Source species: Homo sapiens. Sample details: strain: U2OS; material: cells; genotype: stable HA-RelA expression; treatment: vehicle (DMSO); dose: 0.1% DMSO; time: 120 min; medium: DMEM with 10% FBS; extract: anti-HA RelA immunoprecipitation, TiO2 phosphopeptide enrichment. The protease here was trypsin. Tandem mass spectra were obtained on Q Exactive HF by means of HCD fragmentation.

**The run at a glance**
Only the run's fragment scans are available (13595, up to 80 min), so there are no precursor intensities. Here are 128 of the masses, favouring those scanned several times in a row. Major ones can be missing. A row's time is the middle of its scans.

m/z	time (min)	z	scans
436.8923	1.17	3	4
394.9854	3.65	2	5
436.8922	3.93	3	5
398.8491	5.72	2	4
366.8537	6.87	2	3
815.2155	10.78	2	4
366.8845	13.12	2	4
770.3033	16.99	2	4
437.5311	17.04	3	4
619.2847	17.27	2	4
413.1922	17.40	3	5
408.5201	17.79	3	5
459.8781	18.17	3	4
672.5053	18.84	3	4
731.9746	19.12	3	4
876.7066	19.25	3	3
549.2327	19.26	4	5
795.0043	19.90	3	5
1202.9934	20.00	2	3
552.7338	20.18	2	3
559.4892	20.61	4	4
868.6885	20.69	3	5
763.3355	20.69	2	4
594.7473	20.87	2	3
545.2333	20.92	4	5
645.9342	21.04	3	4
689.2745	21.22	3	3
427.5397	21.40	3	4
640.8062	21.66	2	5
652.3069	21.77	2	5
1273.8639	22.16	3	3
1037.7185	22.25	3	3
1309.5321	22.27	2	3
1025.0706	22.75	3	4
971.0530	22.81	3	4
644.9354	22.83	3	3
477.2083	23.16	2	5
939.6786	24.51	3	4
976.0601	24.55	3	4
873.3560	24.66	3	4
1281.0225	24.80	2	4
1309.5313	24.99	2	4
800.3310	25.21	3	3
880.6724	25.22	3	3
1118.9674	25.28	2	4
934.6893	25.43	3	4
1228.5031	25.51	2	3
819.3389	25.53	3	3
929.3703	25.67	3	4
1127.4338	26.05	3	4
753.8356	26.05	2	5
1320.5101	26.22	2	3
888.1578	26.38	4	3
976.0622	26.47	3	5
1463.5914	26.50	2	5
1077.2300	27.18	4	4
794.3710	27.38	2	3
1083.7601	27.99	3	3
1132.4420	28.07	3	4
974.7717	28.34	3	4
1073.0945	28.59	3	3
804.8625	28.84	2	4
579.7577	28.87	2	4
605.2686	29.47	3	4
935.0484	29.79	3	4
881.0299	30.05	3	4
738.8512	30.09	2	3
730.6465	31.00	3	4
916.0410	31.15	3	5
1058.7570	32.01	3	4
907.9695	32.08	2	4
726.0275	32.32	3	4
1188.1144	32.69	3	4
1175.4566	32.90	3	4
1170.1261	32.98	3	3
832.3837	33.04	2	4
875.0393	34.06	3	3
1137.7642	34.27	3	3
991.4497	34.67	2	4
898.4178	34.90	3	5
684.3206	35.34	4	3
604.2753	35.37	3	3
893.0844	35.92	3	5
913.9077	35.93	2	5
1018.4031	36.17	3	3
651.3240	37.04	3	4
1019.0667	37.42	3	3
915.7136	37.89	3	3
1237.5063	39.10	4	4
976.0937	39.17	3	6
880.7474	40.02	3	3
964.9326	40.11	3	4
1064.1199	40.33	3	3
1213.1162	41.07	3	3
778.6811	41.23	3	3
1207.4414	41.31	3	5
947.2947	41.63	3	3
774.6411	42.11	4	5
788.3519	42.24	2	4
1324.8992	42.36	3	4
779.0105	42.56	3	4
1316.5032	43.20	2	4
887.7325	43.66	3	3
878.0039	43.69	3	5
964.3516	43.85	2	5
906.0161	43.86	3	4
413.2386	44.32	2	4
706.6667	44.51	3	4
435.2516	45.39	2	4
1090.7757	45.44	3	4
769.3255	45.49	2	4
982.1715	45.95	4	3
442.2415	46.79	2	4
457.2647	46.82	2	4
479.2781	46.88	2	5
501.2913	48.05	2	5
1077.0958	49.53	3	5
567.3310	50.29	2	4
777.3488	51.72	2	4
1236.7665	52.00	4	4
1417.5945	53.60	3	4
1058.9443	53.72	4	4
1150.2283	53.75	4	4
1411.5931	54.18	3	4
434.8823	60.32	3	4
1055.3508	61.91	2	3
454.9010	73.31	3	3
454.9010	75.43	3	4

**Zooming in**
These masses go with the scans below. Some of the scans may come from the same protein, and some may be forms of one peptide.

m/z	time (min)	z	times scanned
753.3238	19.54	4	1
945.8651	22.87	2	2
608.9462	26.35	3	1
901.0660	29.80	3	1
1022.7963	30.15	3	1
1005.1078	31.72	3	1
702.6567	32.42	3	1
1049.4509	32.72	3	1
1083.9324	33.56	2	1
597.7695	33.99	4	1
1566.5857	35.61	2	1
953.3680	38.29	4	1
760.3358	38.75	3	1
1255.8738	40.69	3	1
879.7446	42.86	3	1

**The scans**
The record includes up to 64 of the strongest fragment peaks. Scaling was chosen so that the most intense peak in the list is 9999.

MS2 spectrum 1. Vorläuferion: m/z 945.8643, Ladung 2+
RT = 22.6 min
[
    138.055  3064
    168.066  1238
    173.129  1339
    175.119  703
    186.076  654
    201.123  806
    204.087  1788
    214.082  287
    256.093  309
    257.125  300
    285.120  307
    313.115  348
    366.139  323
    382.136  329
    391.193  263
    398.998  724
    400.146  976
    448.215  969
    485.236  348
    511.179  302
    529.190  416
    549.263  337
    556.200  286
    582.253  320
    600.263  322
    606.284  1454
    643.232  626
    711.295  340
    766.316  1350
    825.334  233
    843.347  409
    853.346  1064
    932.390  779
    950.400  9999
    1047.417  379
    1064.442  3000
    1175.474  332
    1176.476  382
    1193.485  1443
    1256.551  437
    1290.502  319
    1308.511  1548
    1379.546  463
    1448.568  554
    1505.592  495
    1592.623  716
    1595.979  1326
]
Peaks accounted for: y1 +R at 175.119; y3 +SE at 391.193; y4 +G at 448.215; y5 +T at 549.263; y6 +G at 606.284; y7 +C[Carbamidomethyl] at 766.316; y8 +S at 853.346; y9 +P at 950.400; y10 +N at 1064.442; y11 +E at 1193.485; y12 +D at 1308.511; y13 +A at 1379.546; b2 +SL at 201.123; y9-H2O at 932.390; y10-NH3 at 1047.417; y11-H2O at 1175.474; y12-H2O at 1290.502; y14-H3PO4 at 1448.568; y15-H3PO4 at 1505.592; y16-H3PO4 at 1592.623; b6-H3PO4 at 485.236; b7-H3PO4 at 600.263; b9-H3PO4 at 843.347; a2 at 173.129; y11-H2O isotope at 1176.476
Putative IDs:
1. SLSGS[Phospho]ADENPSC[Carbamidomethyl]GTGSER, probability 90%
2. SLS[Phospho]GSADENPSC[Carbamidomethyl]GTGSER, probability 5%
Too few site-determining ions to place the modification firmly.

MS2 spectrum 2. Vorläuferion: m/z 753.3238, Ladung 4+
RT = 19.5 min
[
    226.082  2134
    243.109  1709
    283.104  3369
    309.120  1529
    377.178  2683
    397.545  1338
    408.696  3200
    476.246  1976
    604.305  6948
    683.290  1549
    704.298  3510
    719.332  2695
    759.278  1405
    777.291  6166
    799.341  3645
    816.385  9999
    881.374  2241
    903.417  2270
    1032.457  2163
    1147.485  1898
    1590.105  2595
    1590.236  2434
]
Peaks accounted for: y3 +SDR at 377.178; y4 +V at 476.246; y6 +GA at 604.305; y7 +D at 719.332; y8 +P at 816.385; y8++ at 408.696; y9 +S at 903.417; y10 +E at 1032.457; y11 +D at 1147.485; b2 +QN at 243.109; b15++ at 799.341; b2-NH3 at 226.082; b3-NH3 at 283.104
Putative IDs:
1. QNGAGEDNQQENKPSHEDESPDGAVSDR, probability 90%

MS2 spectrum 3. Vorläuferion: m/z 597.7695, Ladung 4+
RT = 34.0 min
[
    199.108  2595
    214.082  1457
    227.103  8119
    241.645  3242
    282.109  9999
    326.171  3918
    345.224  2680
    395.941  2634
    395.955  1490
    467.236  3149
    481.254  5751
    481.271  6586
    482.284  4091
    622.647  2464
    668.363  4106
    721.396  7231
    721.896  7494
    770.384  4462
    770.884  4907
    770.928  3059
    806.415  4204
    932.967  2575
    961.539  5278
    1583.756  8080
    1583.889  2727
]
Peaks accounted for: y3 +AVR at 345.224; y4 +H at 482.284; y4++ at 241.645; y5 +W at 668.363; y8 +PPV at 961.539; y8++ at 481.271; y13++ at 770.384; y16++ +PEV at 932.967; y5-NH3++ at 326.171; y13-H3PO4++ at 721.396; y14-H3PO4++ at 770.928; b3-H3PO4 at 214.082; PE-CO internal at 199.108; PE internal at 227.103; y13-H3PO4++ isotope at 721.896; y13++ isotope at 770.884
Putative IDs:
1. SGS[Phospho]PDPEVPSRAS[Phospho]PPVWHAVR, probability 70%
2. S[Phospho]GSPDPEVPSRAS[Phospho]PPVWHAVR, probability 10%
3. SGS[Phospho]PDPEVPS[Phospho]RASPPVWHAVR, probability 5%
Too few site-determining ions to place the modification firmly.

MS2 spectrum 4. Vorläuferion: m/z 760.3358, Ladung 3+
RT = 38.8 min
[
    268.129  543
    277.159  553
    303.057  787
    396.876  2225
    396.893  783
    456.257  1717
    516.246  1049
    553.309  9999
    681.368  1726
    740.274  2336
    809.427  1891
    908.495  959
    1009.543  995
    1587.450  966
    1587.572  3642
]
Peaks accounted for: y4 at 456.257; y5 +P at 553.309; y5++ at 277.159; y6 +Q at 681.368; y7 +Q at 809.427; y8 +V at 908.495; y9 +T at 1009.543; b7-H3PO4 at 740.274
Putative IDs:
1. DDS[Phospho]PDEVPSTFTVQQPPPSR, probability 80%

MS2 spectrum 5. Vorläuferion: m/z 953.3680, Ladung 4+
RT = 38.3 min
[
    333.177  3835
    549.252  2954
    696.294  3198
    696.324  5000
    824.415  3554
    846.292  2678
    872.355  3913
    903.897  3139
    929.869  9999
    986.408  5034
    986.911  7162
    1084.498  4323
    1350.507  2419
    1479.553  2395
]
Peaks accounted for: y3 +ADK at 333.177; y5 +TD at 549.252; y6 +F at 696.324; y7 +K at 824.415; y9 +ME at 1084.498; y15++ at 872.355; y16++ +D at 929.869; y17++ +I at 986.408; b6 at 696.294; b14++ at 846.292; b12-H3PO4 at 1350.507; b13-H3PO4 at 1479.553; y17++ isotope at 986.911
Putative IDs:
1. SQLDDHPES[Phospho]DDEENFIDANDDEDMEKFTDADK as its M+1 isotope, probability 85%

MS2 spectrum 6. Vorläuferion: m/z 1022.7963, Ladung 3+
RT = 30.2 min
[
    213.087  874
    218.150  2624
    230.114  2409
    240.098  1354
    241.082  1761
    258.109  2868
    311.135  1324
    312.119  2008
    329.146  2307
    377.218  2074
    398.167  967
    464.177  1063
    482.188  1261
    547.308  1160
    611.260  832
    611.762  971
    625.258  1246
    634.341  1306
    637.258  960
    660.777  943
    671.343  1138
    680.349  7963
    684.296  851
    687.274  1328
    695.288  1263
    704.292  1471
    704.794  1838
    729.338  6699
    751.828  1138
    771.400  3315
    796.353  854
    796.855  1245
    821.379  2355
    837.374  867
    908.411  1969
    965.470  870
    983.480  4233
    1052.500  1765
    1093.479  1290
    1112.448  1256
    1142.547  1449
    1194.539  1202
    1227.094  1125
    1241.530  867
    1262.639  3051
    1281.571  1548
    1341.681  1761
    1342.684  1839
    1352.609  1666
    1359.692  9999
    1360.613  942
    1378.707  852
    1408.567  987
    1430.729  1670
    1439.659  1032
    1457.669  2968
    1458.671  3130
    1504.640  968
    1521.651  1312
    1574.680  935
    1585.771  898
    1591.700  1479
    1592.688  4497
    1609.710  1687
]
Peaks accounted for: y2 +AK at 218.150; y5 +SLE at 547.308; y6 +S at 634.341; y7 +H at 771.400; y9 +PD at 983.480; y12 +PLS[Phospho] at 1360.613; y13 +P at 1457.669; y13++ at 729.338; b2 +QE at 258.109; b3 +A at 329.146; b16 at 1609.710; y9-H2O at 965.470; y10-H3PO4 at 1052.500; y12-H3PO4 at 1262.639; y13-H3PO4 at 1359.692; y13-H2O at 1439.659; y13-H3PO4++ at 680.349; y14-H3PO4 at 1430.729; b2-H2O at 240.098; b2-NH3 at 241.082; b3-H2O at 311.135; b3-NH3 at 312.119; b4-H2O at 398.167; b7-H2O at 684.296; b11-H2O at 1112.448; b12-H2O++ at 625.258; b13-H2O++ at 660.777; b14-NH3 at 1408.567; b14-H2O++ at 704.292; b15-NH3 at 1521.651; b16-H2O at 1591.700; b16-NH3 at 1592.688; b16-H2O++ at 796.353; a2 at 230.114; PD internal at 213.087; PEDHAS internal at 637.258; PPLS[Phospho]PD internal at 687.274; b14-H2O++ isotope at 704.794; b16-H2O++ isotope at 796.855; y13 isotope at 1458.671
Putative IDs:
1. QEASTGQSPEDHASLAPPLS[Phospho]PDHSSLEAK, probability 90%

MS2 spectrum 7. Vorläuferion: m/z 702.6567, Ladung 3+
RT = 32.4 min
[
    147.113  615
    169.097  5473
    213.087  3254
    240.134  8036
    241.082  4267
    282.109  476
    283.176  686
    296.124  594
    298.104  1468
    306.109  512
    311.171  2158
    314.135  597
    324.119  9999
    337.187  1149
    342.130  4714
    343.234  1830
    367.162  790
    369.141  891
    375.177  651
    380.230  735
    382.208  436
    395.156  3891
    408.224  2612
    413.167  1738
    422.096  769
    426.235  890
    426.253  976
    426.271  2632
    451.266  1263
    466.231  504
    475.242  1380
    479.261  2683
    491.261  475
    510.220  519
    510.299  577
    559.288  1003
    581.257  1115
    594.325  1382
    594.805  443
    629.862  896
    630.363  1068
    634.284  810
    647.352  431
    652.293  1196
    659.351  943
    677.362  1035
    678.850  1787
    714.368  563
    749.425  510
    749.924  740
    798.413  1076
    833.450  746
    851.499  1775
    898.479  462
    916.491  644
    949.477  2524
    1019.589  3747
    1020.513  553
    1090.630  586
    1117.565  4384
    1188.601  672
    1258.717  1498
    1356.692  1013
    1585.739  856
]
Peaks accounted for: y1 +K at 147.113; y3 +PV at 343.234; y8 at 949.477; y8++ at 475.242; y9 +A at 1020.513; y10 +P at 1117.565; y10++ at 559.288; y11 +A at 1188.601; y11++ at 594.805; y13 +PA at 1356.692; y13++ at 678.850; y14++ +A at 714.368; y16++ +PA at 798.413; y4-H3PO4 at 426.271; y8-H3PO4 at 851.499; y8-H3PO4++ at 426.253; y8-H2O++ at 466.231; y10-H3PO4 at 1019.589; y10-H3PO4++ at 510.299; y11-H3PO4 at 1090.630; y13-H3PO4 at 1258.717; y13-H3PO4++ at 629.862; y16-H3PO4++ at 749.425; b2-H3PO4 at 241.082; b3-H3PO4 at 342.130; b3-H2O at 422.096; b4-H3PO4 at 413.167; b5-H3PO4 at 510.220; b6-H3PO4 at 581.257; b7-H3PO4 at 652.293; AP internal at 169.097; APA internal at 240.134; APAA internal at 311.171; PAAP internal at 337.187; PAAPA internal at 408.224; PAEK internal at 426.235; PAAPAA internal at 479.261; PAPAEK internal at 594.325; y13-H3PO4++ isotope at 630.363; y16-H3PO4++ isotope at 749.924
Putative IDs:
1. [Acetyl]-S[Phospho]ETAPAAPAAPAPAEKT[Phospho]PVK, probability 95%

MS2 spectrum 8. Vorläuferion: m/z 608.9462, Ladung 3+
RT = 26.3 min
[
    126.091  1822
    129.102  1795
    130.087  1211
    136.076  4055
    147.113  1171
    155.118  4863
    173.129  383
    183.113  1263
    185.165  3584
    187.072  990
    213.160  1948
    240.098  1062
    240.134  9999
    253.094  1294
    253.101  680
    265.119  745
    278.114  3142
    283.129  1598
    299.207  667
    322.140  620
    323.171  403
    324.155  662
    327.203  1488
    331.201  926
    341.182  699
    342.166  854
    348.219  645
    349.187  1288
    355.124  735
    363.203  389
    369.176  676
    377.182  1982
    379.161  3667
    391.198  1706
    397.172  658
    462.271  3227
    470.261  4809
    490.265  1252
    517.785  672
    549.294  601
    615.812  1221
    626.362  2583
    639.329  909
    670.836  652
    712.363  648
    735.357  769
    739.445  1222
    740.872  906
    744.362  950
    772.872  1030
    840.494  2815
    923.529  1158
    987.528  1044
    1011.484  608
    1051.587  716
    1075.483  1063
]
Peaks accounted for: y1 +K at 147.113; y4 +PPE at 470.261; y5 +R at 626.362; y6 +L at 739.445; y7 +T at 840.494; y8 +M[Oxidation] at 987.528; y10++ +DQ at 615.812; y12++ +EQ at 744.362; y13++ +G at 772.872; y1-H2O at 129.102; y1-NH3 at 130.087; y8-CH4SO at 923.529; y9-CH4SO at 1051.587; y9-H2O++ at 549.294; y11-H2O++ at 670.836; y12-CH4SO++ at 712.363; y12-H2O++ at 735.357; y13-CH4SO++ at 740.872; b2-H3PO4 at 183.113; b3-H3PO4 at 240.134; b4-H3PO4 at 369.176; a2 at 253.094; PPE internal at 324.155
Putative IDs:
1. S[Phospho]LGEQDQM[Oxidation]TLRPPEK, probability 99%

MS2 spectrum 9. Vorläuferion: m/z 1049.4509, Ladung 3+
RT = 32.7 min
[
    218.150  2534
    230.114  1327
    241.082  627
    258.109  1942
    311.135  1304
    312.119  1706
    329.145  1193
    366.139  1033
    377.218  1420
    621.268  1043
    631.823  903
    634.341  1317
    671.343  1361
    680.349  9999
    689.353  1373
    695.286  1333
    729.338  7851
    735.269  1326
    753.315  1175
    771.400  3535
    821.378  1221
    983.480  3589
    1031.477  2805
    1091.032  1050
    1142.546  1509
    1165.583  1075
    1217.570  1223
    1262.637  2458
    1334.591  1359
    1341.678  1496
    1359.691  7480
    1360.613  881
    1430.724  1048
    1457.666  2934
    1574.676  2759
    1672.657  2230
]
Compared with scan 6, the neutral mass is about 79.96 Da heavier. Shared peaks include scan 6's b3, y2, y6, y7, y9, y12, y13 and y13++.
Peaks accounted for: y2 +AK at 218.150; y6 at 634.341; y7 +H at 771.400; y9 +PD at 983.480; y12 +PLS[Phospho] at 1360.613; y13 +P at 1457.666; y13++ at 729.338; b2 +QE at 258.109; b3 +A at 329.145; y11-H3PO4 at 1165.583; y12-H3PO4 at 1262.637; y12-H3PO4++ at 631.823; y13-H3PO4 at 1359.691; y13-H3PO4++ at 680.349; y14-H3PO4 at 1430.724; b2-NH3 at 241.082; b3-H2O at 311.135; b3-NH3 at 312.119; b16-NH3 at 1672.657; a2 at 230.114
Putative IDs:
1. QEASTGQS[Phospho]PEDHASLAPPLS[Phospho]PDHSSLEAK, probability 65%
2. QEAS[Phospho]TGQSPEDHASLAPPLS[Phospho]PDHSSLEAK, probability 10%
3. QEASTGQSPEDHAS[Phospho]LAPPLS[Phospho]PDHSSLEAK, probability 10%
Too few site-determining ions to place the modification firmly.

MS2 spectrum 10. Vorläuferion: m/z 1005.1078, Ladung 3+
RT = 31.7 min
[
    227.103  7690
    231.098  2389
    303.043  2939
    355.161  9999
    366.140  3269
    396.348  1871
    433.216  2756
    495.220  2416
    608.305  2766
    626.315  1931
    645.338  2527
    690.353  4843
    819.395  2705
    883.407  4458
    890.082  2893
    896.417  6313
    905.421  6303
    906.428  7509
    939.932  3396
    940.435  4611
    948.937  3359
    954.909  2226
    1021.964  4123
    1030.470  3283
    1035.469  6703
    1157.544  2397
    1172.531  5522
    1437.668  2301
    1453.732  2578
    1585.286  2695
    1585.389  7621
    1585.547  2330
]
Peaks accounted for: y4 at 433.216; y7 +GSL at 690.353; y8 +E at 819.395; y9 +S at 906.428; y10 +E at 1035.469; y11 +H at 1172.531; b2 +TE at 231.098; y17-H3PO4++ at 905.421; y18-H3PO4++ at 948.937; y19-H3PO4++ at 1030.470; PEQ internal at 355.161; PEQGTL internal at 626.315
Putative IDs:
1. TEPEQGTLYSPEQTS[Phospho]LHESEGSLGNSR, probability 50%
2. TEPEQGTLYSPEQT[Phospho]SLHESEGSLGNSR, probability 30%
3. TEPEQGTLYS[Phospho]PEQTSLHESEGSLGNSR, probability 5%
Too few site-determining ions to place the modification firmly.

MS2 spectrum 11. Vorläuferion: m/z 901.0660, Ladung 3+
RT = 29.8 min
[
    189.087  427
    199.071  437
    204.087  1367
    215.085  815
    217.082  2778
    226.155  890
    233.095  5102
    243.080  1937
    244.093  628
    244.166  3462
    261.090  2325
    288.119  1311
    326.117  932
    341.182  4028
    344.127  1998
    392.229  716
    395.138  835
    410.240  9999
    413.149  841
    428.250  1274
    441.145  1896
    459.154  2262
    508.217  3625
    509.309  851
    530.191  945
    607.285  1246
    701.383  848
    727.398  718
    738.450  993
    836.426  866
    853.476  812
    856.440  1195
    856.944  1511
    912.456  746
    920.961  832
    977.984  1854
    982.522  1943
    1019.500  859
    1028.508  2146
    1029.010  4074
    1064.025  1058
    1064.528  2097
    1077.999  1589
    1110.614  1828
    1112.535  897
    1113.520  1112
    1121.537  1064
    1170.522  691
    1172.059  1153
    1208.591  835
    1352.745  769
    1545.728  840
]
Peaks accounted for: y2 +PK at 244.166; y4 +PS[Phospho] at 508.217; y5 +V at 607.285; y7 +TK at 836.426; y10 +KED at 1208.591; y20++ at 1170.522; b2 +EM at 261.090; y2-H2O at 226.155; y4-H3PO4 at 410.240; y5-H3PO4 at 509.309; y7-H3PO4 at 738.450; y8-H3PO4 at 853.476; y9-H3PO4 at 982.522; y10-H3PO4 at 1110.614; y12-H3PO4 at 1352.745; y13-H3PO4++ at 727.398; y15-H3PO4++ at 856.440; y16-H3PO4++ at 920.961; y17-H3PO4++ at 977.984; y18-H3PO4++ at 1028.508; y19-H3PO4++ at 1064.025; y20-H3PO4++ at 1121.537; y21-H3PO4++ at 1172.059; b2-H2O at 243.080; b3-H2O at 344.127; b4-H2O at 459.154; b5-H2O at 530.191; a2 at 233.095; TD-CO internal at 189.087; TD-H2O internal at 199.071; TD internal at 217.082; NE internal at 244.093; TDA internal at 288.119; y15-H3PO4++ isotope at 856.944; y18-H3PO4++ isotope at 1029.010; y19-H3PO4++ isotope at 1064.528
Putative IDs:
1. EMTDATNEEETEIKEDTKVPS[Phospho]PK, probability 99%

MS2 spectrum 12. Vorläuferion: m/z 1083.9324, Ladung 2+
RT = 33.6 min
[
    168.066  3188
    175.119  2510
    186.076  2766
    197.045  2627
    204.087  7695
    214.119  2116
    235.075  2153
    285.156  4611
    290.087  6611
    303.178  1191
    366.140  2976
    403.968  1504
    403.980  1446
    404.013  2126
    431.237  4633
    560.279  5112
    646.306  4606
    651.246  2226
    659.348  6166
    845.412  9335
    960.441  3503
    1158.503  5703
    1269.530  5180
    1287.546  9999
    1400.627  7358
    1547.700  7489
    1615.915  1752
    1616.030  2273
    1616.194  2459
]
Peaks accounted for: y1 +R at 175.119; y2 +Q at 303.178; y3 +Q at 431.237; y4 +E at 560.279; y5 +V at 659.348; y7 +GE at 845.412; y8 +D at 960.441; y10-H3PO4 at 1158.503; y11-H3PO4 at 1287.546; y12-H3PO4 at 1400.627; y13-H3PO4 at 1547.700; b6-H2O at 651.246; SM[Oxidation] internal at 235.075
Putative IDs:
1. ASM[Oxidation]SEFLES[Phospho]EDGEVEQQR, probability 99%

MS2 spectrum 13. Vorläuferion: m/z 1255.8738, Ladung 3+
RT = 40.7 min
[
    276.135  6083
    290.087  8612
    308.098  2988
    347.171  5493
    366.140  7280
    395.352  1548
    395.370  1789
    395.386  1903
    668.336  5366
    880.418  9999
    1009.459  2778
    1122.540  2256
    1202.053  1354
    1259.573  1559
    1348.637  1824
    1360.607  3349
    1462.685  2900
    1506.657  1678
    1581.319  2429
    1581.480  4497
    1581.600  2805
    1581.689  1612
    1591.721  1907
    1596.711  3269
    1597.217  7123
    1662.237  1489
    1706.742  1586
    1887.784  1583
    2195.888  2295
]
Peaks accounted for: y6 at 668.336; y8 +PD at 880.418; y9 +E at 1009.459; y10 +L at 1122.540; y12 +PE at 1348.637; y14 +GG at 1462.685; y15 +E at 1591.721; y16 +D at 1706.742; b2 +FQ at 276.135; b3 +A at 347.171; y23-H3PO4++ at 1202.053; y24-H3PO4++ at 1259.573; y30-H3PO4++ at 1596.711; y30-H3PO4++ isotope at 1597.217
Putative IDs:
1. FQAEPYGLEDDTRS[Phospho]LAADDEGGPELEPDYGTATR, probability 60%
2. FQAEPYGLEDDT[Phospho]RSLAADDEGGPELEPDYGTATR, probability 30%
Too few site-determining ions to place the modification firmly.

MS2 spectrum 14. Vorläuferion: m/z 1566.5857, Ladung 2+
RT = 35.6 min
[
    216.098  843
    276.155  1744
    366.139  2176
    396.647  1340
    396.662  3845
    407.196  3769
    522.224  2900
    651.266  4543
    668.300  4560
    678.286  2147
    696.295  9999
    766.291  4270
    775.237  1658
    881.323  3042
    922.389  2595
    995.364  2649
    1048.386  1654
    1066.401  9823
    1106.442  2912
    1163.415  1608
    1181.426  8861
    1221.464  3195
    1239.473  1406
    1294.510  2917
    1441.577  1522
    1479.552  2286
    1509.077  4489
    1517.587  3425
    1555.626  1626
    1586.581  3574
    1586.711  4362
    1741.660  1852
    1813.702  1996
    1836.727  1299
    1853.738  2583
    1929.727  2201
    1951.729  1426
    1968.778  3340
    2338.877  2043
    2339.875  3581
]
Peaks accounted for: y2 +EK at 276.155; y3 +M at 407.196; y4 +D at 522.224; y5 +E at 651.266; y6 +D at 766.291; y7 +D at 881.323; y8 +N at 995.364; y9 +A at 1066.401; y10 +D at 1181.426; y11 +I at 1294.510; y12 +F at 1441.577; y13 +N at 1555.626; y15 +EE at 1813.702; b2 +SQ at 216.098; b6 at 696.295; b8 +PE at 922.389; b16 at 1951.729; y9-H2O at 1048.386; y10-H2O at 1163.415; y20-H3PO4 at 2338.877; b6-H2O at 678.286; b10-H3PO4 at 1106.442; b11-H3PO4 at 1221.464; b13-H3PO4 at 1479.552; b16-H3PO4 at 1853.738; b17-H3PO4 at 1968.778; a6 at 668.300; parent-H3PO4++ at 1517.587; y20-H3PO4 isotope at 2339.875
Putative IDs:
1. SQLDDHPES[Phospho]DDEENFIDANDDEDMEK, probability 90%

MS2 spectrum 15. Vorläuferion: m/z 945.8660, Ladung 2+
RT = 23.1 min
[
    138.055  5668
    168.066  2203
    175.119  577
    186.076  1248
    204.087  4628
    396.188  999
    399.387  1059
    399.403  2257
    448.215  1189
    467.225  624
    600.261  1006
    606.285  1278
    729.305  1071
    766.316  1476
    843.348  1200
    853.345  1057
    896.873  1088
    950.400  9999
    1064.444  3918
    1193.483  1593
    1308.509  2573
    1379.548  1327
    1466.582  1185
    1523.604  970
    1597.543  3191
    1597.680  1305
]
The same precursor as scan 1 and at about the same time. A modification may sit on another residue here, which would move the fragments between the two sites. The peaks in common include that scan's y6, y7, y8, y9, y10, y11, y12 and y13.
Peaks accounted for: y1 +R at 175.119; y4 +GSE at 448.215; y6 +GT at 606.285; y7 +C[Carbamidomethyl] at 766.316; y8 +S at 853.345; y9 +P at 950.400; y10 +N at 1064.444; y11 +E at 1193.483; y12 +D at 1308.509; y13 +A at 1379.548; y14 +S at 1466.582; y15 +G at 1523.604; b7-H3PO4 at 600.261; b8-H3PO4 at 729.305; b9-H3PO4 at 843.348; parent-H3PO4++ at 896.873
Putative IDs:
1. S[Phospho]LSGSADENPSC[Carbamidomethyl]GTGSER, probability 75%
2. SLS[Phospho]GSADENPSC[Carbamidomethyl]GTGSER, probability 25%
Too few site-determining ions to place the modification firmly.

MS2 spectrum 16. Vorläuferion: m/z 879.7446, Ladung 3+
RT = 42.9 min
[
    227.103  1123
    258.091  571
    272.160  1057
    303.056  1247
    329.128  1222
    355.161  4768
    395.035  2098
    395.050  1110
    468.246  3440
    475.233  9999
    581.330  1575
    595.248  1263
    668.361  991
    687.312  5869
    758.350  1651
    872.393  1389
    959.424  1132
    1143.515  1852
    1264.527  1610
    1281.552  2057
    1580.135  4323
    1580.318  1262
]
Peaks accounted for: y4 at 475.233; y6 +PD at 687.312; y7 +A at 758.350; y8 +N at 872.393; y9 +S at 959.424; y11 +PS at 1143.515; b3 +SAI at 272.160; PE internal at 227.103; PC[Carbamidomethyl] internal at 258.091; PC[Carbamidomethyl]A internal at 329.128; PEQ internal at 355.161; IPEQ internal at 468.246; PEQII internal at 581.330; PEQIIS internal at 668.361
Putative IDs:
1. SAIPEQIISSTLSS[Phospho]PSSNAPDPC[Carbamidomethyl]AK, probability 50%
2. SAIPEQIISSTLS[Phospho]SPSSNAPDPC[Carbamidomethyl]AK, probability 15%
3. SAIPEQIIS[Phospho]STLSSPSSNAPDPC[Carbamidomethyl]AK, probability 10%
4. SAIPEQIISS[Phospho]TLSSPSSNAPDPC[Carbamidomethyl]AK, probability 5%
Too few site-determining ions to place the modification firmly.

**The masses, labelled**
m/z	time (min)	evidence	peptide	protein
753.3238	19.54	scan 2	QNGAGEDNQQENKPSHEDESPDGAVSDR	ZNF532
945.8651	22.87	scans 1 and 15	SLSGS[Phospho]ADENPSC[Carbamidomethyl]GTGSER (site uncertain)	EZHIP
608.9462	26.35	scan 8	S[Phospho]LGEQDQM[Oxidation]TLRPPEK	NES
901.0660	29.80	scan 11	EMTDATNEEETEIKEDTKVPS[Phospho]PK	ZNF532
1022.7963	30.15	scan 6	QEASTGQSPEDHASLAPPLS[Phospho]PDHSSLEAK	NES
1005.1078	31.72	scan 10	TEPEQGTLYSPEQTS[Phospho]LHESEGSLGNSR (site uncertain)	PKP4
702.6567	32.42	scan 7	[Acetyl]-S[Phospho]ETAPAAPAAPAPAEKT[Phospho]PVK	H1-4
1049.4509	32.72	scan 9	QEASTGQS[Phospho]PEDHASLAPPLS[Phospho]PDHSSLEAK (site uncertain)	NES
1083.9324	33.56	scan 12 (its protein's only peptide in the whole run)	ASM[Oxidation]SEFLES[Phospho]EDGEVEQQR	SUZ12 (rests on one peptide)
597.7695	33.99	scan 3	SGS[Phospho]PDPEVPSRAS[Phospho]PPVWHAVR (site uncertain)	EZHIP
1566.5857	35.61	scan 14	SQLDDHPES[Phospho]DDEENFIDANDDEDMEK	CEBPZ
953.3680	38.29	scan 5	SQLDDHPES[Phospho]DDEENFIDANDDEDMEKFTDADK as its M+1 isotope	CEBPZ
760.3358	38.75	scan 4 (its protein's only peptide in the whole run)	DDS[Phospho]PDEVPSTFTVQQPPPSR (uncertain)	ERCC6 (or a close relative), if the peptide is right (rests on one peptide)
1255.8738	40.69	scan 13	FQAEPYGLEDDTRS[Phospho]LAADDEGGPELEPDYGTATR (site uncertain)	ARVCF
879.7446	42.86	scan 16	SAIPEQIISSTLSS[Phospho]PSSNAPDPC[Carbamidomethyl]AK (site uncertain)	POM121 (or a close relative)

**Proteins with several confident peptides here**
- Scans 1, 3 and 15: 2 peptides of EZH inhibitory protein (EZHIP, Q86X51). These scans cover residues 361-378 and 385-405 of its 503 residues.
- Scans 2 and 11: 2 peptides of Zinc finger protein 532 (ZNF532, Q9HCE3). These scans cover residues 1120-1142 and 1237-1264 of its 1301 residues.
- Scans 5 and 14: 2 peptides of CCAAT/enhancer-binding protein zeta (CEBPZ, Q03701). These scans cover residues 621-652 of its 1054 residues.
- Scans 6, 8 and 9: 2 peptides of Nestin (NES, P48681). These scans cover residues 452-480 and 768-782 of its 1621 residues.